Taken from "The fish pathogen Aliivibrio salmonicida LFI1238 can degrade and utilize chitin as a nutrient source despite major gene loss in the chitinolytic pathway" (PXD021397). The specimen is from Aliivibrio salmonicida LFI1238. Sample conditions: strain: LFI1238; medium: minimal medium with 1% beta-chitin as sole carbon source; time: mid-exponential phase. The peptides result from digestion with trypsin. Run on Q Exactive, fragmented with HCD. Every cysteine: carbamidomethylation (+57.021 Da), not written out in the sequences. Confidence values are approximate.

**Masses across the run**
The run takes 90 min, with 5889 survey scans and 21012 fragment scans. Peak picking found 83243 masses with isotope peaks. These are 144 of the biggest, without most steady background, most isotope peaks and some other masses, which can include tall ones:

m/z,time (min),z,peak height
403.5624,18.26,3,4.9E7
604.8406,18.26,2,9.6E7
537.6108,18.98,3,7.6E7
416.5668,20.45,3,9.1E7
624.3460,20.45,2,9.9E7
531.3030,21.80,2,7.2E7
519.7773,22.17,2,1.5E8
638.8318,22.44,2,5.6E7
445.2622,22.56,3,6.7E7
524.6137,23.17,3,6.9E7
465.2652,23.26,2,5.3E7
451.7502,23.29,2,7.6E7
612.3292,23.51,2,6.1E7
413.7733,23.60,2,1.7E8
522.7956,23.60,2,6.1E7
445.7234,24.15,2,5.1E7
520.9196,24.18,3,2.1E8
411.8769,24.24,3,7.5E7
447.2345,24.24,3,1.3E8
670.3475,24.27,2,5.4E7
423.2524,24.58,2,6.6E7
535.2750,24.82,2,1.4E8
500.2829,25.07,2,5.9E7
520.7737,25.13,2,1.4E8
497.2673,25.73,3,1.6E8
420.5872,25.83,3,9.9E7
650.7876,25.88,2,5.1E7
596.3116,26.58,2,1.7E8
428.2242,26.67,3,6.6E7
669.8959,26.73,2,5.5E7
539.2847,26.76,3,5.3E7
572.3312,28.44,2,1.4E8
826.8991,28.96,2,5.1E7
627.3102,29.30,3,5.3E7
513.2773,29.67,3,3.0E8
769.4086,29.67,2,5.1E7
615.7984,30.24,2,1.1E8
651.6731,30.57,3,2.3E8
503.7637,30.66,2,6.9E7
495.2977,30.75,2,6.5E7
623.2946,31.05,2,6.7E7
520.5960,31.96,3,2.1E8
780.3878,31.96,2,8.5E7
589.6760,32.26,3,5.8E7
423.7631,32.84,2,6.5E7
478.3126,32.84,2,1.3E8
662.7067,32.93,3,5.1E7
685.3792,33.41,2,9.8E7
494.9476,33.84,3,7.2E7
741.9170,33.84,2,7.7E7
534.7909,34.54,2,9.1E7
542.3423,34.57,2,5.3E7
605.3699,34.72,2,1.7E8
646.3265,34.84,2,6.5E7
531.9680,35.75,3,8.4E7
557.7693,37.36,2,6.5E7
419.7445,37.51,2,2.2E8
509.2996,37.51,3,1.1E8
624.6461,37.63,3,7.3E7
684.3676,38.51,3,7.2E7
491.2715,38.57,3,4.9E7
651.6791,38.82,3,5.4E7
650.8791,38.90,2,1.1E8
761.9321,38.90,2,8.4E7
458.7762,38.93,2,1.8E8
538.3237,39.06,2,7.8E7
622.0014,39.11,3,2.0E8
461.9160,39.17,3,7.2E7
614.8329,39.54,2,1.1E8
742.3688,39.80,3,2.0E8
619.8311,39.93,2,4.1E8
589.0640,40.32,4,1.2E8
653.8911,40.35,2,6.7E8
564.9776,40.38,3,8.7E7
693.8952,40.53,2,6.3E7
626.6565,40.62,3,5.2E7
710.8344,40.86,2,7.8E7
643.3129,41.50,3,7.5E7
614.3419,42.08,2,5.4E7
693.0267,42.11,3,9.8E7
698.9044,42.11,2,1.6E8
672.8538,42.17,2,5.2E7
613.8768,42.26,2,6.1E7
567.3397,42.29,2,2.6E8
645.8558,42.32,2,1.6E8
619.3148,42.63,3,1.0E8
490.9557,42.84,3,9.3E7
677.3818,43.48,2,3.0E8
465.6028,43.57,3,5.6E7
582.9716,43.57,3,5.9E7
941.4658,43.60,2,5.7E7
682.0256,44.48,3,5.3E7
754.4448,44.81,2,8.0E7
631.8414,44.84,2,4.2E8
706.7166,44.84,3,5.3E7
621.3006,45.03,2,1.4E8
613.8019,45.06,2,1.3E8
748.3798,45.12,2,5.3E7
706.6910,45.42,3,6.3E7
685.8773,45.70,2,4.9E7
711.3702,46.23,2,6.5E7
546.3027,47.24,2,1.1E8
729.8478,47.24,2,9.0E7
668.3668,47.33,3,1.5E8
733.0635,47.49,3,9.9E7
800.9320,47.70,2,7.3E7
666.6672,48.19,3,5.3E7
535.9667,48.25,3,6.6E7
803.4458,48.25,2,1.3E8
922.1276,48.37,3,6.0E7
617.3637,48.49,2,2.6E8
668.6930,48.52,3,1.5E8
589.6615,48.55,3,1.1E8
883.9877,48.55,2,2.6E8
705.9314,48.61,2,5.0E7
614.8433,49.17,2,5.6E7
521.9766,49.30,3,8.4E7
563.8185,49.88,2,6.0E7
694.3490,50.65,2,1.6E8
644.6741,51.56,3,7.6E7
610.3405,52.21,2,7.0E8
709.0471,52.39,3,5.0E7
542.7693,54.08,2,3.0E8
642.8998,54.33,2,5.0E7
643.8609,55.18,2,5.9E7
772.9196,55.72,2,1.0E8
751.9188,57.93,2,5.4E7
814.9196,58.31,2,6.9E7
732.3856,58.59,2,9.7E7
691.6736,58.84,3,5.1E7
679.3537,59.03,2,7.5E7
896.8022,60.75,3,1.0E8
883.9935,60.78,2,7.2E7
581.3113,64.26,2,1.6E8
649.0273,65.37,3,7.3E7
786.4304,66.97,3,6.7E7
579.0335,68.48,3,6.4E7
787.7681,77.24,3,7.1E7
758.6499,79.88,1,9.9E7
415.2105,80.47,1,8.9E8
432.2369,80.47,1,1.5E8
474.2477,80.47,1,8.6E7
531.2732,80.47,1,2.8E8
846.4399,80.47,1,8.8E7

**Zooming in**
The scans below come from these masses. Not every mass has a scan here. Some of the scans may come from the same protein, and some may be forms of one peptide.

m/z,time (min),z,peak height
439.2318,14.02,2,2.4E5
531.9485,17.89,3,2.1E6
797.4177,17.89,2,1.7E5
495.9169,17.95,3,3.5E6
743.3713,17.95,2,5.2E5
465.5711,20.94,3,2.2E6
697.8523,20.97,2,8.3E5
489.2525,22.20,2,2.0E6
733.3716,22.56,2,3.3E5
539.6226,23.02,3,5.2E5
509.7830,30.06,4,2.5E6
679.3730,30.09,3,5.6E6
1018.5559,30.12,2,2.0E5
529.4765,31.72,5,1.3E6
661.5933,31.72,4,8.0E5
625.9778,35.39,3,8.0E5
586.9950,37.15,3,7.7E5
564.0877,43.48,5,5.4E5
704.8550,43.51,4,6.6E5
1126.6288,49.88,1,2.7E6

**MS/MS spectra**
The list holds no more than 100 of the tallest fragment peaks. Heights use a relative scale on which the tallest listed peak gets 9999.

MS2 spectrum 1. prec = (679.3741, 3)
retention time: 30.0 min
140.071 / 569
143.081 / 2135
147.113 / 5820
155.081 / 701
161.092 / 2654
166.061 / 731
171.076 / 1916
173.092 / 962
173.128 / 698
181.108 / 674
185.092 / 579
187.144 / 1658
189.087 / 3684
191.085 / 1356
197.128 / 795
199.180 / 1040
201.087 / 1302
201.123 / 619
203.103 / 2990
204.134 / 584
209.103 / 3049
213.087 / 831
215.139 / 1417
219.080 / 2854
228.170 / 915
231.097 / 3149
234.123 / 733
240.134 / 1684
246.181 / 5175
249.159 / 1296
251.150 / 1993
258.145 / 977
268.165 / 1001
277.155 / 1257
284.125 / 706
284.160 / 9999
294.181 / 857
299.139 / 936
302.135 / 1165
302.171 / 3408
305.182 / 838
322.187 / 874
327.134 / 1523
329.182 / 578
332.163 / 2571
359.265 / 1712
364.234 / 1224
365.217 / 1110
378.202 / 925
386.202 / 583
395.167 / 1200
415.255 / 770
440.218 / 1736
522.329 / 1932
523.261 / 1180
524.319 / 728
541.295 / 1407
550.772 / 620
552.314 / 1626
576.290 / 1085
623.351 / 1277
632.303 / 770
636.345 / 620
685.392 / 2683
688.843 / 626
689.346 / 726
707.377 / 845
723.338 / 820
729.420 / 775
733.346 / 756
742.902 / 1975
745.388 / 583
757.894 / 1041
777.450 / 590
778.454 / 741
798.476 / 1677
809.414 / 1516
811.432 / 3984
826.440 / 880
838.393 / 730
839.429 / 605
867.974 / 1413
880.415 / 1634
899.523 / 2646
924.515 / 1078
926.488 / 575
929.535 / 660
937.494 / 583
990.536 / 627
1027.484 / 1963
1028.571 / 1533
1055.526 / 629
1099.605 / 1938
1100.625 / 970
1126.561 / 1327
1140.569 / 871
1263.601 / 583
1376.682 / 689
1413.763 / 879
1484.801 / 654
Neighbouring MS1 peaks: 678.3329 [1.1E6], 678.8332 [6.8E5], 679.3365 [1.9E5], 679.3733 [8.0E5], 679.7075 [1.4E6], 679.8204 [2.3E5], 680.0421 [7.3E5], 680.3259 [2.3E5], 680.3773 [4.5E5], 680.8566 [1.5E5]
Peptide call: STLIHAGEKAETLYYIVK 0.99
From: Cyclic AMP receptor protein (crp, B6EML7)
Ions assigned:
284.160: b3-H2O
147.113: y1
246.181: y2
811.432: y14 2+
189.087: b2
302.171: b3
231.097: internal-ET
209.103: internal-HA
203.103: internal-ET-CO
685.392: y5
161.092: a2
899.523: y7
251.150: internal-IH
742.902: y13 2+
1099.605: y9
522.329: y4
171.076: b2-H2O
440.218: internal-LYY
359.265: y3
240.134: internal-EK-H2O
798.476: y6
187.144: internal-TL-CO
552.314: b5
1028.571: y8
327.134: internal-YY
809.414: b8
215.139: internal-TL
867.974: y15 2+
541.295: y9-H2O 2+
201.087: internal-AE
249.159: internal-LY-CO
623.351: b6
277.155: internal-LY
364.234: internal-LIH
395.167: internal-HAGE
302.135: internal-AET
924.515: y16 2+
757.894: b14 2+
258.145: internal-EK
173.092: internal-AE-CO
299.139: internal-YY-CO
378.202: internal-TLY
228.170: y2-H2O
1413.763: y12
322.187: internal-IHA
213.087: internal-ET-H2O
197.128: internal-TL-H2O
415.255: b4
524.319: a5
284.125: internal-AET-H2O
181.108: internal-HA-CO
1484.801: y13
990.536: b10-H2O
839.429: b15 2+
386.202: internal-AGEK
329.182: internal-EKA

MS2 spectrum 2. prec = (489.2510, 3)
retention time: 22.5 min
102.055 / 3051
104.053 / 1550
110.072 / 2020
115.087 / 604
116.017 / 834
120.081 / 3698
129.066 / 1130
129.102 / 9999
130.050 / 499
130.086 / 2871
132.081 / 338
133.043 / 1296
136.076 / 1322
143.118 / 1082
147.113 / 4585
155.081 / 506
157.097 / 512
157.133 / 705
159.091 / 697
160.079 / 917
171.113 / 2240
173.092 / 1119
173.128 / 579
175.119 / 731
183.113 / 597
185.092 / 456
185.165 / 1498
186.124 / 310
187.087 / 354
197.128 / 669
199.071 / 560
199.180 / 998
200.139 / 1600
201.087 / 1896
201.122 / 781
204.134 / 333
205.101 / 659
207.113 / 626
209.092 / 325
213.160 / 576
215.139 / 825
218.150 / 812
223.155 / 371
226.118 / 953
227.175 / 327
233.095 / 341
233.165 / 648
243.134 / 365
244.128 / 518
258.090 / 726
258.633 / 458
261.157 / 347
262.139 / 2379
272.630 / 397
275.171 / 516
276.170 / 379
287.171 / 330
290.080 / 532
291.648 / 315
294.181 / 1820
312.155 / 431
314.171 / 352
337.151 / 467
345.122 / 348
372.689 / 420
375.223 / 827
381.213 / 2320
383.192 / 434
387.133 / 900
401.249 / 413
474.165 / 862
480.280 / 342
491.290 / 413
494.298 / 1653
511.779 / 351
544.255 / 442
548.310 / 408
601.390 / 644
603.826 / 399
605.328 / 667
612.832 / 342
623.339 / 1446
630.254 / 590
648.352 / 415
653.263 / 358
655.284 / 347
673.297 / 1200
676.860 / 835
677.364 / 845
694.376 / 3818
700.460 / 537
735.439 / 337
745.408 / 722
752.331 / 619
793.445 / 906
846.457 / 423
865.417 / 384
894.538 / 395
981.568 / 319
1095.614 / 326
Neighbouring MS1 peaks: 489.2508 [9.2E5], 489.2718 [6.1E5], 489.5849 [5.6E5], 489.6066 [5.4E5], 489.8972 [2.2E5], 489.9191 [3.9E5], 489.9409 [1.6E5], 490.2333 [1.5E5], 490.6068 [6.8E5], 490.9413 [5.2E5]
Peptide call: AKSPCEVAEISFK 0.99
From: Cyclic AMP receptor protein (crp, B6EML7)
Ions assigned:
129.102: y1-H2O
147.113: y1
694.376: y6
120.081: imm(F)
102.055: imm(E)
130.086: y1-NH3
381.213: y3
294.181: y2
494.298: y4
200.139: b2
623.339: y5
133.043: imm(C(cam))
673.297: b6
793.445: y7
387.133: internal-PCE
474.165: internal-SPCE
605.328: y5-H2O
183.113: b2-NH3
337.151: b6 2+
544.255: b5
272.630: b5 2+
276.170: y2-H2O
314.171: internal-AEI
345.122: internal-SPC
655.284: b6-H2O
287.171: b3

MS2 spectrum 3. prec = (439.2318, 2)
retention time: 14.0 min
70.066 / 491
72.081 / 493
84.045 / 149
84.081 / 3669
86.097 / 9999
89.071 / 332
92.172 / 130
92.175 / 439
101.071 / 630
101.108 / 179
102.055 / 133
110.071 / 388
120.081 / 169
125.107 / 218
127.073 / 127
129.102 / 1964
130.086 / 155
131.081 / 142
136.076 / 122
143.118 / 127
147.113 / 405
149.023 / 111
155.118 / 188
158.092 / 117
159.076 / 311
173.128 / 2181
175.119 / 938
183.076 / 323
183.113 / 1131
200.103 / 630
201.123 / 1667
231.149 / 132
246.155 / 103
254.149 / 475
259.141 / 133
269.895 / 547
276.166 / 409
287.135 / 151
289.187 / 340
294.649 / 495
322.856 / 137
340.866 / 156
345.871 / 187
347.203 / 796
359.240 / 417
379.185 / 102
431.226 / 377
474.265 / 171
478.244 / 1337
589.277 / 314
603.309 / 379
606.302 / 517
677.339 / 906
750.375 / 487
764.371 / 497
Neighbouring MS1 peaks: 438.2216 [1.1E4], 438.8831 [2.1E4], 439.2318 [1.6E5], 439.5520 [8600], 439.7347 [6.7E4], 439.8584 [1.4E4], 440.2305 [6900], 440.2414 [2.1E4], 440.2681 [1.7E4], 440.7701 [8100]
Peptide call: LSAQMATR 0.99
From: Cyclic AMP receptor protein (crp, B6EML7)
Ions assigned:
86.097: imm(L/I)
173.128: a2
201.123: b2
478.244: y4
183.113: b2-H2O
175.119: y1
677.339: y6
347.203: y3
101.071: imm(Q)
200.103: internal-AQ
606.302: y5
764.371: y7
294.649: y5-H2O 2+
254.149: b3-H2O
276.166: y2
589.277: y5-NH3
159.076: internal-SA
287.135: internal-SAQ
84.045: imm(Q-NH3)
131.081: internal-SA-CO
259.141: y2-NH3
158.092: y1-NH3

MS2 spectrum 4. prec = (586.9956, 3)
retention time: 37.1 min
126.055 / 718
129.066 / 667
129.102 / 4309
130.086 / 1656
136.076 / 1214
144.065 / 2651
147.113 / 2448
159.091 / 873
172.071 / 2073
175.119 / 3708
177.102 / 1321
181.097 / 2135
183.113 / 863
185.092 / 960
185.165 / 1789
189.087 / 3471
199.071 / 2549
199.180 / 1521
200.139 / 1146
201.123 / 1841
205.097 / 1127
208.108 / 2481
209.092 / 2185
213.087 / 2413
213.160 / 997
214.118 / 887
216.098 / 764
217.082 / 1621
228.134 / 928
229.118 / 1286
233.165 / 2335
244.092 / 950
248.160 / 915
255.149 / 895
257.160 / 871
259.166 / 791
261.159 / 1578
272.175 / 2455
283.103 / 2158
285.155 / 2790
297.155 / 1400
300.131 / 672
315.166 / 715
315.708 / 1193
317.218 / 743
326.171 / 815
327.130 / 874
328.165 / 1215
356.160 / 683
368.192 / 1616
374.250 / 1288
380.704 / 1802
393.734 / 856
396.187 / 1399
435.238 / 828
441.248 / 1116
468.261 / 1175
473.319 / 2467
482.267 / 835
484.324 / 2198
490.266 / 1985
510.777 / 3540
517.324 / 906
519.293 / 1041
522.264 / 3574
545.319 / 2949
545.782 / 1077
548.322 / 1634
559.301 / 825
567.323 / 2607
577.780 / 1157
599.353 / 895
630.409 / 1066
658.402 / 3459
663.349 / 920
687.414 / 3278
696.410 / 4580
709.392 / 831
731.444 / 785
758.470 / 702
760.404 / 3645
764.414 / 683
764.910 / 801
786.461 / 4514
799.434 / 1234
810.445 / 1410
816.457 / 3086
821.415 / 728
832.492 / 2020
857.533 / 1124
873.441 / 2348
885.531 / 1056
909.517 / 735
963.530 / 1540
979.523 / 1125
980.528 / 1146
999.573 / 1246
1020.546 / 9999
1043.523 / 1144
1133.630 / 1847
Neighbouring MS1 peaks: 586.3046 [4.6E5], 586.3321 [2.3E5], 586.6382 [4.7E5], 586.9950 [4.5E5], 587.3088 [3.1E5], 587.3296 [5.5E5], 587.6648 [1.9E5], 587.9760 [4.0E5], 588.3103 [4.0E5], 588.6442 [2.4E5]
Peptide call: FRQLIQVNPDILM[Oxidation]R 0.99
From: Cyclic AMP receptor protein (crp, B6EML7)
Ions assigned:
786.461: b6
175.119: y1
760.404: y6
658.402: b5
545.319: b4
208.108: b3-NH3 2+
484.324: y4-CH4SO
380.704: y6 2+
548.322: y4
810.445: y7-CH4SO
999.573: b8
857.533: a7
630.409: a5
885.531: b7
663.349: y5
517.324: a4
599.353: y5-CH4SO
393.734: b6 2+
435.238: y3
909.517: y8-CH4SO
758.470: a6
Probably mixed in: DTQGNLIGFEVDVAKR, 3+, precursor 587.98. Ions: b2 217.082, y3 374.250, y4 473.319, y6 687.414, y7 816.457, y8 963.530, y9 1020.546, y10 1133.630

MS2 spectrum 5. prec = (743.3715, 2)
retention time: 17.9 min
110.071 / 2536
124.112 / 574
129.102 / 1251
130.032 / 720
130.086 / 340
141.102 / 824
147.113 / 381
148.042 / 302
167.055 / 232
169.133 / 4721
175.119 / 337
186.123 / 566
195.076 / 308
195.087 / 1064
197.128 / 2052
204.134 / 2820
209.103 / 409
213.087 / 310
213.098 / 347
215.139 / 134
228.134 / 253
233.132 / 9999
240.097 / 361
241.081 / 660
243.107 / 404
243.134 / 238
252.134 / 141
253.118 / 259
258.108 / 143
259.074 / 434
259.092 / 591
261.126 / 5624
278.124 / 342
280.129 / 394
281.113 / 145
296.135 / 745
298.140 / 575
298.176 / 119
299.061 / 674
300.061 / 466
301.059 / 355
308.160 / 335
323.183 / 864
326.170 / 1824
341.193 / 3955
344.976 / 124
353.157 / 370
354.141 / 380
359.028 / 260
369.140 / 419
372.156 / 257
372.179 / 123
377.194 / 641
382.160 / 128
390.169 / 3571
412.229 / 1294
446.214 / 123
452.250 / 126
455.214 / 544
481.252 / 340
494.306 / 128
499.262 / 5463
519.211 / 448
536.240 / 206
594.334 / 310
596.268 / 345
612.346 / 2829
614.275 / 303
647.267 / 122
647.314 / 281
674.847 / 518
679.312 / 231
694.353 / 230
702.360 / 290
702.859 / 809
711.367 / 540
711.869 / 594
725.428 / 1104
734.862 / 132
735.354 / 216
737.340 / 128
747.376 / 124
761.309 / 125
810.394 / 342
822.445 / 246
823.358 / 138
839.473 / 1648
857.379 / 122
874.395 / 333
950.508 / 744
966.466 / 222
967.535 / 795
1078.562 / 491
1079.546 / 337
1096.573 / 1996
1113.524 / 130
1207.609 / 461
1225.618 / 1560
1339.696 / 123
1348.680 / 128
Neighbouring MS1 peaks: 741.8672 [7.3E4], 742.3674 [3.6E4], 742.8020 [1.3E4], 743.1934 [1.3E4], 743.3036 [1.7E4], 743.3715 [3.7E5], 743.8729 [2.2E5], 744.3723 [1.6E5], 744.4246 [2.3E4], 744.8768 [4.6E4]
Peptide call: M[Oxidation]LEEQNLISAHGK 0.99
From: Cyclic AMP receptor protein (crp, B6EML7)
Ions assigned:
233.132: a2
261.126: b2
499.262: y5
341.193: y3
390.169: b3
612.346: y6
204.134: y2
110.071: imm(H)
197.128: b2-CH4SO
1096.573: y10
326.170: b3-CH4SO
839.473: y8
1225.618: y11
412.229: y4
129.102: y1-H2O
725.428: y7
195.087: internal-HG
323.183: y3-H2O
967.535: y9
296.135: internal-SAH
950.508: y9-NH3
241.081: internal-EE-H2O
711.869: p-CH4SO 2+ iso1
259.092: internal-EE
186.123: y2-H2O
455.214: b4-CH4SO
711.367: p-CH4SO 2+
1078.562: y10-H2O
1207.609: y11-H2O
519.211: b4
209.103: internal-AH
243.107: internal-QN
147.113: y1
353.157: internal-SAHG
240.097: internal-EQ-H2O
278.124: internal-SAH-H2O
810.394: b7-CH4SO
130.086: y1-NH3
481.252: y5-H2O
1079.546: y10-NH3
874.395: b7
594.334: y6-H2O
372.156: b3-H2O
228.134: internal-NL
822.445: y8-NH3
243.134: internal-LE
258.108: internal-EQ
215.139: internal-LE-CO
734.862: p-NH3 2+
761.309: b6
372.179: internal-LEE
647.267: b5

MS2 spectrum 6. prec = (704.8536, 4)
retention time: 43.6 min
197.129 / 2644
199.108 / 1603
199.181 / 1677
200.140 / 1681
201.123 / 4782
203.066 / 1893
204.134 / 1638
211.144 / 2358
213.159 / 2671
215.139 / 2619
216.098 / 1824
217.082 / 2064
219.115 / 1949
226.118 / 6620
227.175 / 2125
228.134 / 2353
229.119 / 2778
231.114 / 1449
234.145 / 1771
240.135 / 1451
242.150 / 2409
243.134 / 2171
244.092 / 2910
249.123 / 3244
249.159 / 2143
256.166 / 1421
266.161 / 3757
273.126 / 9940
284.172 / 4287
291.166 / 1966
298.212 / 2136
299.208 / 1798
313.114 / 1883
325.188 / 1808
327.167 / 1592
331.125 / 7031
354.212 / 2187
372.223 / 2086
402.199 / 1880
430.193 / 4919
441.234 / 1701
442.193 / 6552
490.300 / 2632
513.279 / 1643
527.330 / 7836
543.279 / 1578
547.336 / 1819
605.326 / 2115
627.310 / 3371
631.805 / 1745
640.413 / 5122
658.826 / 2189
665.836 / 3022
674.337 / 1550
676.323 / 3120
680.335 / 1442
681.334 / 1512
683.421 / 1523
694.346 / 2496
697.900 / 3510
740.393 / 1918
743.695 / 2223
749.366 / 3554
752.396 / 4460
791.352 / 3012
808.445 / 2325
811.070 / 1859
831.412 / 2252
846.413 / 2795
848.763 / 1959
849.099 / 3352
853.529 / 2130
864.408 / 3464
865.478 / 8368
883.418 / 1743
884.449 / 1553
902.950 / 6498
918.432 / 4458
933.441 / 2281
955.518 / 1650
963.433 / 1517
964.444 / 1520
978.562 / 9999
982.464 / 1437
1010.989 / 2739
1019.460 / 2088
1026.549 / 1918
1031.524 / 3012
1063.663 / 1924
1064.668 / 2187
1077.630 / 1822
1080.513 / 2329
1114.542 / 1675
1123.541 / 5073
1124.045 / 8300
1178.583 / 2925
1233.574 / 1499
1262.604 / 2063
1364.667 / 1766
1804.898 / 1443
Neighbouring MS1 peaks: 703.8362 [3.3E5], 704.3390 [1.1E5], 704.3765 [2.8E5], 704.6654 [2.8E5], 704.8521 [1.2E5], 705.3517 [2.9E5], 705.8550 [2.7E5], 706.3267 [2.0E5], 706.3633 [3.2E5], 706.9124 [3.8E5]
Peptide call: [Acetyl]-MVLGKPQTDPTLEWFLSHCHIHK 0.99
From: Cyclic AMP receptor protein (crp, B6EML7)
Ions assigned:
273.126: b2
1124.045: y18 2+ iso1
442.193: internal-PQTD
902.950: y14 2+
1123.541: y18 2+
918.432: y7
284.172: y2
266.161: y2-H2O
749.366: y18 3+
627.310: internal-PTLEW
849.099: y21 3+ iso1
1031.524: y8
1178.583: y9
1010.989: y16 2+
694.346: y5
831.412: y6
354.212: internal-KPQ
848.763: y21 3+
811.070: y20 3+
299.208: internal-LGK
1364.667: y10
441.234: internal-PTLE
1114.542: y18-H2O 2+
327.167: internal-PQT
884.449: b15-H2O 2+
1804.898: y14

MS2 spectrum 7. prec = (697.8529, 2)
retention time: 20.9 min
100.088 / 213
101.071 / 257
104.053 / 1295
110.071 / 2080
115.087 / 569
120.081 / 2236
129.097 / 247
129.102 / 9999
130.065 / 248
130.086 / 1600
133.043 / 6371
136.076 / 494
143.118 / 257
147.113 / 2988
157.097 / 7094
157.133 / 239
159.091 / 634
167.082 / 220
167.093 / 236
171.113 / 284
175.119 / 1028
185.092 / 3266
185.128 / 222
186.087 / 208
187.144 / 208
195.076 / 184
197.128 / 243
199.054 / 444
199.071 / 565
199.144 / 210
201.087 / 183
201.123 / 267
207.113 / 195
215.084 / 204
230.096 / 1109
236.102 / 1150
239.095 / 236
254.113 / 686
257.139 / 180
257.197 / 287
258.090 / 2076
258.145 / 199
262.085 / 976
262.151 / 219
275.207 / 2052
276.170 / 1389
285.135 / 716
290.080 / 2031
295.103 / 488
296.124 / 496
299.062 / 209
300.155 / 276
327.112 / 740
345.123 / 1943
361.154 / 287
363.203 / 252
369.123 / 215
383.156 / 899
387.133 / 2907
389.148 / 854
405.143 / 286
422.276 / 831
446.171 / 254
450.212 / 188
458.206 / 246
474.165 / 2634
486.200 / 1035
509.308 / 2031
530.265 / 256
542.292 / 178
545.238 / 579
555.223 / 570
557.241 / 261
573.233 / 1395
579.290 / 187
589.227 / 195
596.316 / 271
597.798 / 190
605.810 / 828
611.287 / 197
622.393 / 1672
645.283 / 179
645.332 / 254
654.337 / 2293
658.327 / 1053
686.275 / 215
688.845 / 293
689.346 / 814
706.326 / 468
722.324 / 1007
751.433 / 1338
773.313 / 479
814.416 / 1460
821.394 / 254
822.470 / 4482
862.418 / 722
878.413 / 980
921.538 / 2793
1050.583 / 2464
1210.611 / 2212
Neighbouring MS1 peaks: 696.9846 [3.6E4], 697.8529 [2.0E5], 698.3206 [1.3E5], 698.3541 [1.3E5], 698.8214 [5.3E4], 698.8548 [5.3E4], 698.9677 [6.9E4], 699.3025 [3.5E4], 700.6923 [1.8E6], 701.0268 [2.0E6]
Peptide call: SPCEVAEISFKK 0.99
From: Cyclic AMP receptor protein (crp, B6EML7)
Ions assigned:
129.102: y1-H2O
157.097: a2
133.043: imm(C(cam))
822.470: y7
185.092: b2
147.113: y1
387.133: internal-PCE
921.538: y8
474.165: b4
1050.583: y9
654.337: y11 2+
120.081: imm(F)
1210.611: y10
258.090: internal-PC
275.207: y2
290.080: internal-CE
509.308: y4
345.123: b3
622.393: y5
130.086: y1-NH3
573.233: b5
276.170: internal-FK
751.433: y6
230.096: internal-PC-CO
486.200: internal-PCEV
262.085: internal-CE-CO
389.148: internal-CEV
422.276: y3
605.810: y10 2+
327.112: b3-H2O
545.238: a5
555.223: b5-H2O
773.313: b7
688.845: p-H2O 2+
257.197: y2-H2O
171.113: internal-VA
300.155: internal-EVA
201.123: internal-IS
557.241: internal-PCEVA
143.118: internal-VA-CO
645.332: y11-H2O 2+
446.171: a4
363.203: internal-SFK
167.082: b2-H2O
369.123: internal-PCE-H2O
201.087: internal-AE
Probably mixed in: GDMTIGVGAGQM[Oxidation]SR, 2+, precursor 698.32. Ions: y1 175.119, y2 262.151, b4 405.143, y7 722.324, y8 821.394, y9 878.413

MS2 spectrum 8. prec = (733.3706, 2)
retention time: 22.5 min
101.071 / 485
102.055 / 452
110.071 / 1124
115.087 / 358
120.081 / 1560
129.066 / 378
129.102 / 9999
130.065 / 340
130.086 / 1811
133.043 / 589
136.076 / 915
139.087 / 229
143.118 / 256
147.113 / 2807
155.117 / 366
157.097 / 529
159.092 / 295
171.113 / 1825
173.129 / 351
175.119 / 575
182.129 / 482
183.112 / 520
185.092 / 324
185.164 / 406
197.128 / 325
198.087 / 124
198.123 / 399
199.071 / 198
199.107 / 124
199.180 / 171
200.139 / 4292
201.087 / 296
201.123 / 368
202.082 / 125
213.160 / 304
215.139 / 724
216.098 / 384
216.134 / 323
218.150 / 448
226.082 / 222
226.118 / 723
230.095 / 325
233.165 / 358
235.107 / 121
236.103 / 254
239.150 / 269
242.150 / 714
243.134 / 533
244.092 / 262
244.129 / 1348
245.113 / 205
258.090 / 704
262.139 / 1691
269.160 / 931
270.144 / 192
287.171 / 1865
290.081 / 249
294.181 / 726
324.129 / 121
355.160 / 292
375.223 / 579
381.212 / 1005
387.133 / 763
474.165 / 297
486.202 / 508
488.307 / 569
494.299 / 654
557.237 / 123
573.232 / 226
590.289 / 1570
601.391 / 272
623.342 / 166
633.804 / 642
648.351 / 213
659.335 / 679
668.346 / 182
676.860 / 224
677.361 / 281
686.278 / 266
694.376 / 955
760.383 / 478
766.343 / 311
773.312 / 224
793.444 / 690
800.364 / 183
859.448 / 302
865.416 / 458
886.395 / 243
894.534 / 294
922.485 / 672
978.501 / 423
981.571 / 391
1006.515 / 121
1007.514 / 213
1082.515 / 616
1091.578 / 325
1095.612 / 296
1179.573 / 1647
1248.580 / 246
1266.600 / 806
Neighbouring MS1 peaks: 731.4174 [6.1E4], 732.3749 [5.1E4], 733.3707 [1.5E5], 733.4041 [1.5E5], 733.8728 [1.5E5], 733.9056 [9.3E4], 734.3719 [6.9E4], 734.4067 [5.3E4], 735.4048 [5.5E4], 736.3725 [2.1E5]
Same neutral mass as scan 2, at another charge and at about the same time. Shared peaks include scan 2's b3, y1, y2, y3, y4, y5, y6 and y7.
Peptide call: AKSPCEVAEISFK 0.99
From: Cyclic AMP receptor protein (crp, B6EML7)
Ions assigned:
129.102: y1-H2O
200.139: b2
147.113: y1
287.171: b3
130.086: y1-NH3
1179.573: y10
590.289: y10 2+
120.081: imm(F)
381.212: y3
694.376: y6
269.160: b3-H2O
1266.600: y11
387.133: internal-PCE
294.181: y2
793.444: y7
922.485: y8
494.299: y4
633.804: y11 2+
1082.515: y9
133.043: imm(C(cam))
183.112: b2-NH3
486.202: internal-PCEV
182.129: b2-H2O
102.055: imm(E)
474.165: internal-SPCE
686.278: internal-PCEVAE
270.144: b3-NH3
623.342: y5
557.237: internal-PCEVA
Probably mixed in: IENTFVTPEQASK, 2+, precursor 732.37. Ions: b2 243.134, y6 659.335, y7 760.383, y8 859.448, y9 1006.515

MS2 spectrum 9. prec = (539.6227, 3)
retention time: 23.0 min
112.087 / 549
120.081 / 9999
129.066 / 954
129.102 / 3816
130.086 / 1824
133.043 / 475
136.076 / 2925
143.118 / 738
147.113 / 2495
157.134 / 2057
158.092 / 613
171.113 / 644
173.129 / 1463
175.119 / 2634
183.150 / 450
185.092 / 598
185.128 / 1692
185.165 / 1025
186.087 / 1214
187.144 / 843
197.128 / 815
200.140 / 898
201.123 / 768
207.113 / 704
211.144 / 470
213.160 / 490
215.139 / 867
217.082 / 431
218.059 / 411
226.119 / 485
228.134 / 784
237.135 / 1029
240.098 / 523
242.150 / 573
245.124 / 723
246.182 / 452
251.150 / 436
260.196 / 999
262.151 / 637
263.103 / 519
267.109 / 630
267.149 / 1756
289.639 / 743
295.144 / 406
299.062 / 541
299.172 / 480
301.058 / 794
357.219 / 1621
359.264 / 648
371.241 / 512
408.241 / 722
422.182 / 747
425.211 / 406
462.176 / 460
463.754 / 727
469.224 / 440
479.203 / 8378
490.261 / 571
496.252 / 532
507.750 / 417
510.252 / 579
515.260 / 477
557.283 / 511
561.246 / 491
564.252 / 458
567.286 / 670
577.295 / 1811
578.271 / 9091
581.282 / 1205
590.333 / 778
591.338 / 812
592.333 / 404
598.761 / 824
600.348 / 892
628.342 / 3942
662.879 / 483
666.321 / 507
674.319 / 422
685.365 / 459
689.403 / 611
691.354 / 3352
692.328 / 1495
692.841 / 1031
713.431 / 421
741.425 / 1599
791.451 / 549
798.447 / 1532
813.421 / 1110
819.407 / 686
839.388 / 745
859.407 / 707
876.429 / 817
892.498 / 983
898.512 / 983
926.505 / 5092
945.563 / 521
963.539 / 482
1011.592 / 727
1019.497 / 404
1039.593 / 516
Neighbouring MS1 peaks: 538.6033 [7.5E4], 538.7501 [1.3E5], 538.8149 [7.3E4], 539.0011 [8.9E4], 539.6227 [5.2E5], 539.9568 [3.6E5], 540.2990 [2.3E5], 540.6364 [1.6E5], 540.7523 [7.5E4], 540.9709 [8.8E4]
Peptide call: ITRQEIGQIVGCSR 0.99
From: Cyclic AMP receptor protein (crp, B6EML7)
Ions assigned:
578.271: y5
479.203: y4
926.505: b8
628.342: b5
691.354: y6
175.119: y1
741.425: b6
798.447: b7
898.512: a8
600.348: a5
215.139: b2
187.144: a2
876.429: y8
197.128: b2-H2O
422.182: y3
289.639: y5 2+
463.754: b8 2+
1011.592: a9
245.124: y2-NH3
859.407: y8-NH3
819.407: y7
262.151: y2
158.092: y1-NH3
112.087: imm(R-NH3)
1039.593: b9
371.241: b3
561.246: y5-NH3
299.172: internal-IGQ
515.260: internal-TRQE
133.043: imm(C(cam))
462.176: y4-NH3
713.431: a6

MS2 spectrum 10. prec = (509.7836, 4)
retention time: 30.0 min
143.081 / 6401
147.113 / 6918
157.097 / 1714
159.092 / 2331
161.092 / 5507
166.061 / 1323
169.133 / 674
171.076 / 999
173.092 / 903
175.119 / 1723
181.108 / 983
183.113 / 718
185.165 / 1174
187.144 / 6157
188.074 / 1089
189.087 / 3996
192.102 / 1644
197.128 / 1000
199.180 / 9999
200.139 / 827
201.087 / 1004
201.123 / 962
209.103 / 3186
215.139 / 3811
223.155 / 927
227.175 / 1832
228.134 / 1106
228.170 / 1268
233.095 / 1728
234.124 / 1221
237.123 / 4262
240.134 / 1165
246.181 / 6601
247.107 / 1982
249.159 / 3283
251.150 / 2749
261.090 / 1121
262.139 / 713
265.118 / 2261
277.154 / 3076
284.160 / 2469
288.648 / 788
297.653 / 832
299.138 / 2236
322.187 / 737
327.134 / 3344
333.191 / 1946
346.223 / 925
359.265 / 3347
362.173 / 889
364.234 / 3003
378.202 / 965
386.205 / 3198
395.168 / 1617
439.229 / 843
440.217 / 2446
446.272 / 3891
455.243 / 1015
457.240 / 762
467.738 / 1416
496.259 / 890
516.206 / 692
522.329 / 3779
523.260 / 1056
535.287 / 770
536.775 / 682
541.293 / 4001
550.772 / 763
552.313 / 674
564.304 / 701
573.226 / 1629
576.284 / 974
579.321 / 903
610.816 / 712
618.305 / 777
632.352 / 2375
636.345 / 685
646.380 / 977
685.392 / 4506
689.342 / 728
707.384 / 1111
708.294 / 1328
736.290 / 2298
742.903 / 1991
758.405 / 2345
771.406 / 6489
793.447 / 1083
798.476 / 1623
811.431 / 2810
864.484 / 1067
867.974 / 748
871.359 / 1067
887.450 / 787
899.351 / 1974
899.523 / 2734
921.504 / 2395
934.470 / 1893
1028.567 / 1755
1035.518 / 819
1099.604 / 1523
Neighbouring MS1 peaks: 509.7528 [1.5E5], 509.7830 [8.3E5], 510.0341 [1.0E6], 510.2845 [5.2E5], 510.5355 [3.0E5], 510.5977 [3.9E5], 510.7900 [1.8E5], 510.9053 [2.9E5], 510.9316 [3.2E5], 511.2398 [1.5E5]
The same neutral mass as scan 1, at another charge and at about the same time. Shared peaks include that scan's y5, y6, y7, y8, y9, y13 2+, y14 2+ and y15 2+.
Peptide call: STLIHAGEKAETLYYIVK 0.99
From: Cyclic AMP receptor protein (crp, B6EML7)
Ions assigned:
147.113: y1
246.181: y2
161.092: a2
685.392: y5
541.293: y14 3+
189.087: b2
522.329: y4
359.265: y3
386.205: internal-AGEK
364.234: internal-LIH
811.431: y14 2+
899.523: y7
284.160: b3-H2O
440.217: internal-LYY
742.903: y13 2+
1028.567: y8
798.476: y6
395.168: internal-HAGE
1099.604: y9
228.170: y2-H2O
707.384: y12 2+
171.076: b2-H2O
378.202: internal-TLY
496.259: b10-NH3 2+
887.450: b16-NH3 2+
867.974: y15 2+
322.187: internal-IHA
610.816: b12-H2O 2+
552.313: b5

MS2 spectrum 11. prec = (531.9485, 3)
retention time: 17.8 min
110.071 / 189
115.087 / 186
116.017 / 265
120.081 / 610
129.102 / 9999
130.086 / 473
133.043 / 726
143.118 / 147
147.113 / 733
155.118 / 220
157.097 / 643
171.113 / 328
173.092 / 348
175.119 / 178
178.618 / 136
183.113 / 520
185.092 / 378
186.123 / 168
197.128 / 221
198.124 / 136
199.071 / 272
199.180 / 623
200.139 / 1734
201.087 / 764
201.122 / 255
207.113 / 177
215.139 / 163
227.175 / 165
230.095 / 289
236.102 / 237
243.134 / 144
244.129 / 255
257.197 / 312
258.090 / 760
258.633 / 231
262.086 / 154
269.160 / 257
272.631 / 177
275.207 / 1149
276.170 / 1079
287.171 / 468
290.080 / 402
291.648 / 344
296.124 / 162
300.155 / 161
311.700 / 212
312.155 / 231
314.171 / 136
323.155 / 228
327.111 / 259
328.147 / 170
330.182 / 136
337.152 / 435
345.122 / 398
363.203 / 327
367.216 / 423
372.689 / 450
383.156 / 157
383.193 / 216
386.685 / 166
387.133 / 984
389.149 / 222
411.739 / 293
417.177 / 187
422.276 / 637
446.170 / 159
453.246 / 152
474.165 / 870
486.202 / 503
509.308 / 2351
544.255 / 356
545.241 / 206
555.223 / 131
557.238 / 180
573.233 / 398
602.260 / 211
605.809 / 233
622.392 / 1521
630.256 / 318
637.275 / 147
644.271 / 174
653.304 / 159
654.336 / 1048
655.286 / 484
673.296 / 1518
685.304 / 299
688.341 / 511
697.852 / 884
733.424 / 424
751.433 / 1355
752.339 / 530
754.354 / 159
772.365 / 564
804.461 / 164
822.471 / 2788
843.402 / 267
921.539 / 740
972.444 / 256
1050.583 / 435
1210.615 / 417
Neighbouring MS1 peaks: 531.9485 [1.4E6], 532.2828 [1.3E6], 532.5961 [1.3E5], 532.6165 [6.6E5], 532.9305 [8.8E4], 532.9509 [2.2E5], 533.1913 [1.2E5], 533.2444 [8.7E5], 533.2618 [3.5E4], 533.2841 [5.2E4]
Against scan 2, this peptide measures about 128.09 Da heavier. Shared peaks include scan 2's b2, b3, b5, b5 2+, b6, b6 2+ and y1. Moved by the same mass: that scan's y2 to 422.276 (y3 here), y3 to 509.308 (y4 here), y4 to 622.392 (y5 here), y5 to 751.433 (y6 here), y6 to 822.471 (y7 here).
Peptide call: AKSPCEVAEISFKK 0.99
From: Cyclic AMP receptor protein (crp, B6EML7)
Ions assigned:
129.102: y1-H2O
822.471: y7
509.308: y4
200.139: b2
622.392: y5
673.296: b6
751.433: y6
275.207: y2
276.170: internal-FK
654.336: y11 2+
387.133: internal-PCE
697.852: y12 2+
474.165: internal-SPCE
201.087: internal-AE
258.090: internal-PC
921.539: y8
147.113: y1
133.043: imm(C(cam))
157.097: internal-SP-CO
422.276: y3
120.081: imm(F)
772.365: b7
183.113: b2-NH3
486.202: internal-PCEV
655.286: b6-H2O
130.086: y1-NH3
287.171: b3
1050.583: y9
337.152: b6 2+
733.424: y6-H2O
367.216: y6-H2O 2+
1210.615: y10
290.080: internal-CE
345.122: internal-SPC
185.092: internal-SP
544.255: b5
173.092: internal-AE-CO
171.113: internal-VA
363.203: internal-SFK
257.197: y2-H2O
411.739: y7 2+
230.095: internal-PC-CO
843.402: b8
327.111: internal-SPC-H2O
269.160: b3-H2O
972.444: b9
201.122: internal-IS
605.809: y10 2+
389.149: internal-CEV
311.700: y5 2+
557.238: internal-PCEVA
272.631: b5 2+
328.147: b6-H2O 2+
386.685: b7 2+
804.461: y7-H2O
215.139: internal-EI-CO
300.155: internal-EVA
754.354: b7-H2O
262.086: internal-CE-CO
143.118: internal-VA-CO
243.134: internal-EI
314.171: internal-AEI

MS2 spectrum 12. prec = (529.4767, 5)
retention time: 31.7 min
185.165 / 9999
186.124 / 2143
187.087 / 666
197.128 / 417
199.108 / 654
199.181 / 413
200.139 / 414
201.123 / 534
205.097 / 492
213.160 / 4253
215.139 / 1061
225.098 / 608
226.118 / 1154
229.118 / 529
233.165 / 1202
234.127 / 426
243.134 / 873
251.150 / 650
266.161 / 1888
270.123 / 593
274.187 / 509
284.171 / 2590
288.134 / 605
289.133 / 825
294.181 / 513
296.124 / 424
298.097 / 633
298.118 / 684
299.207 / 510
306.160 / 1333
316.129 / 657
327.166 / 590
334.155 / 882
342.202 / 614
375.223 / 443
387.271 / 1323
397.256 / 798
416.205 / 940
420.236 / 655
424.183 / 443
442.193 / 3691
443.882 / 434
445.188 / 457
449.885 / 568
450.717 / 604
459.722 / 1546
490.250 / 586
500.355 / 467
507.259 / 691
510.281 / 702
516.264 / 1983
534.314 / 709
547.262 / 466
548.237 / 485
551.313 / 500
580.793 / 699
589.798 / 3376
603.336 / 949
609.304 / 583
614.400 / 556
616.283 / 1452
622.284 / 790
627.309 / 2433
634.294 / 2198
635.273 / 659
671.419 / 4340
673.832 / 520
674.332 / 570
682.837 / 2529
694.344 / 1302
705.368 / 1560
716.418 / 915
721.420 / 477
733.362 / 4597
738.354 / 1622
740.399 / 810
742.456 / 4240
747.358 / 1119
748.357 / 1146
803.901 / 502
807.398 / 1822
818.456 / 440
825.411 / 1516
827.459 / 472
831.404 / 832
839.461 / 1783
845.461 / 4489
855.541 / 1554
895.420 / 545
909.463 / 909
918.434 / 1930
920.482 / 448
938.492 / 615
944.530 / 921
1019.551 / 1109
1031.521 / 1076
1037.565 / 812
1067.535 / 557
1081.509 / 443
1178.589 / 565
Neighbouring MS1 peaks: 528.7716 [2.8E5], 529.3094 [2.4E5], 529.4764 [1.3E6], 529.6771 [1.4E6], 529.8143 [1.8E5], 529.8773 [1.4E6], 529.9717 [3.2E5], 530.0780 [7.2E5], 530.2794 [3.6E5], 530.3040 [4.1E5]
Relative to scan 6, this peptide measures about 173.04 Da lighter. The peaks in common include that scan's y2, y5, y6, y7, y8 and y9.
Peptide call: VLGKPQTDPTLEWFLSHCHIHK 0.99
From: Cyclic AMP receptor protein (crp, B6EML7)
Ions assigned:
185.165: a2
213.160: b2
442.193: internal-PQTD
589.798: y9 2+
284.171: y2
682.837: y10 2+
627.309: internal-PTLEW
516.264: y8 2+
918.434: y7
266.161: y2-H2O
839.461: b8
738.354: y11-H2O 2+
459.722: y7 2+
694.344: y5
747.358: y11 2+
1019.551: b10-H2O
1031.521: y8
416.205: y6 2+
831.404: y6
1037.565: b10
397.256: y3
534.314: y4
510.281: b10-H2O 2+
580.793: y9-H2O 2+
507.259: y8-H2O 2+
420.236: b8 2+
450.717: y7-H2O 2+
327.166: internal-PQT
674.332: y16 3+
1178.589: y9
673.832: y10-H2O 2+
299.207: internal-LGK
803.901: y12 2+
548.237: internal-HCHI

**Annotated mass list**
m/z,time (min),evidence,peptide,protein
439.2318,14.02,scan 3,LSAQMATR,crp
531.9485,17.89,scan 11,AKSPCEVAEISFKK,crp
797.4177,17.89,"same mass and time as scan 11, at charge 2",AKSPCEVAEISFKK,crp
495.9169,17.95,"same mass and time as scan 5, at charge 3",M[Oxidation]LEEQNLISAHGK,crp
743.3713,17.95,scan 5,M[Oxidation]LEEQNLISAHGK,crp
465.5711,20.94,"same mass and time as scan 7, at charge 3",SPCEVAEISFKK,crp
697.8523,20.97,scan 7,SPCEVAEISFKK,crp
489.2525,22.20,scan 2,AKSPCEVAEISFK,crp
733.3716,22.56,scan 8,AKSPCEVAEISFK,crp
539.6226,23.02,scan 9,ITRQEIGQIVGCSR,crp
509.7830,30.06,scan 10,STLIHAGEKAETLYYIVK,crp
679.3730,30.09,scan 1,STLIHAGEKAETLYYIVK,crp
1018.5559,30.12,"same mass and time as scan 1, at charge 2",STLIHAGEKAETLYYIVK,crp
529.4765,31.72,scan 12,VLGKPQTDPTLEWFLSHCHIHK,crp
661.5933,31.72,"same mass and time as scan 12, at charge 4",VLGKPQTDPTLEWFLSHCHIHK,crp
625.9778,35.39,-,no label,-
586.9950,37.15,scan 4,FRQLIQVNPDILM[Oxidation]R,crp
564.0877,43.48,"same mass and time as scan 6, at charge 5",[Acetyl]-MVLGKPQTDPTLEWFLSHCHIHK,crp
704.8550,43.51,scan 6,[Acetyl]-MVLGKPQTDPTLEWFLSHCHIHK,crp
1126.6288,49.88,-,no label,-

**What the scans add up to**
- Scans 1, 2, 3, 4, 5, 6, 7, 8, 9, 10, 11 and 12: 10 peptides of Cyclic AMP receptor protein (crp, B6EML7). These scans cover residues 1-23, 28-45, 89-124, 168-181 and 190-202 of its 210 residues.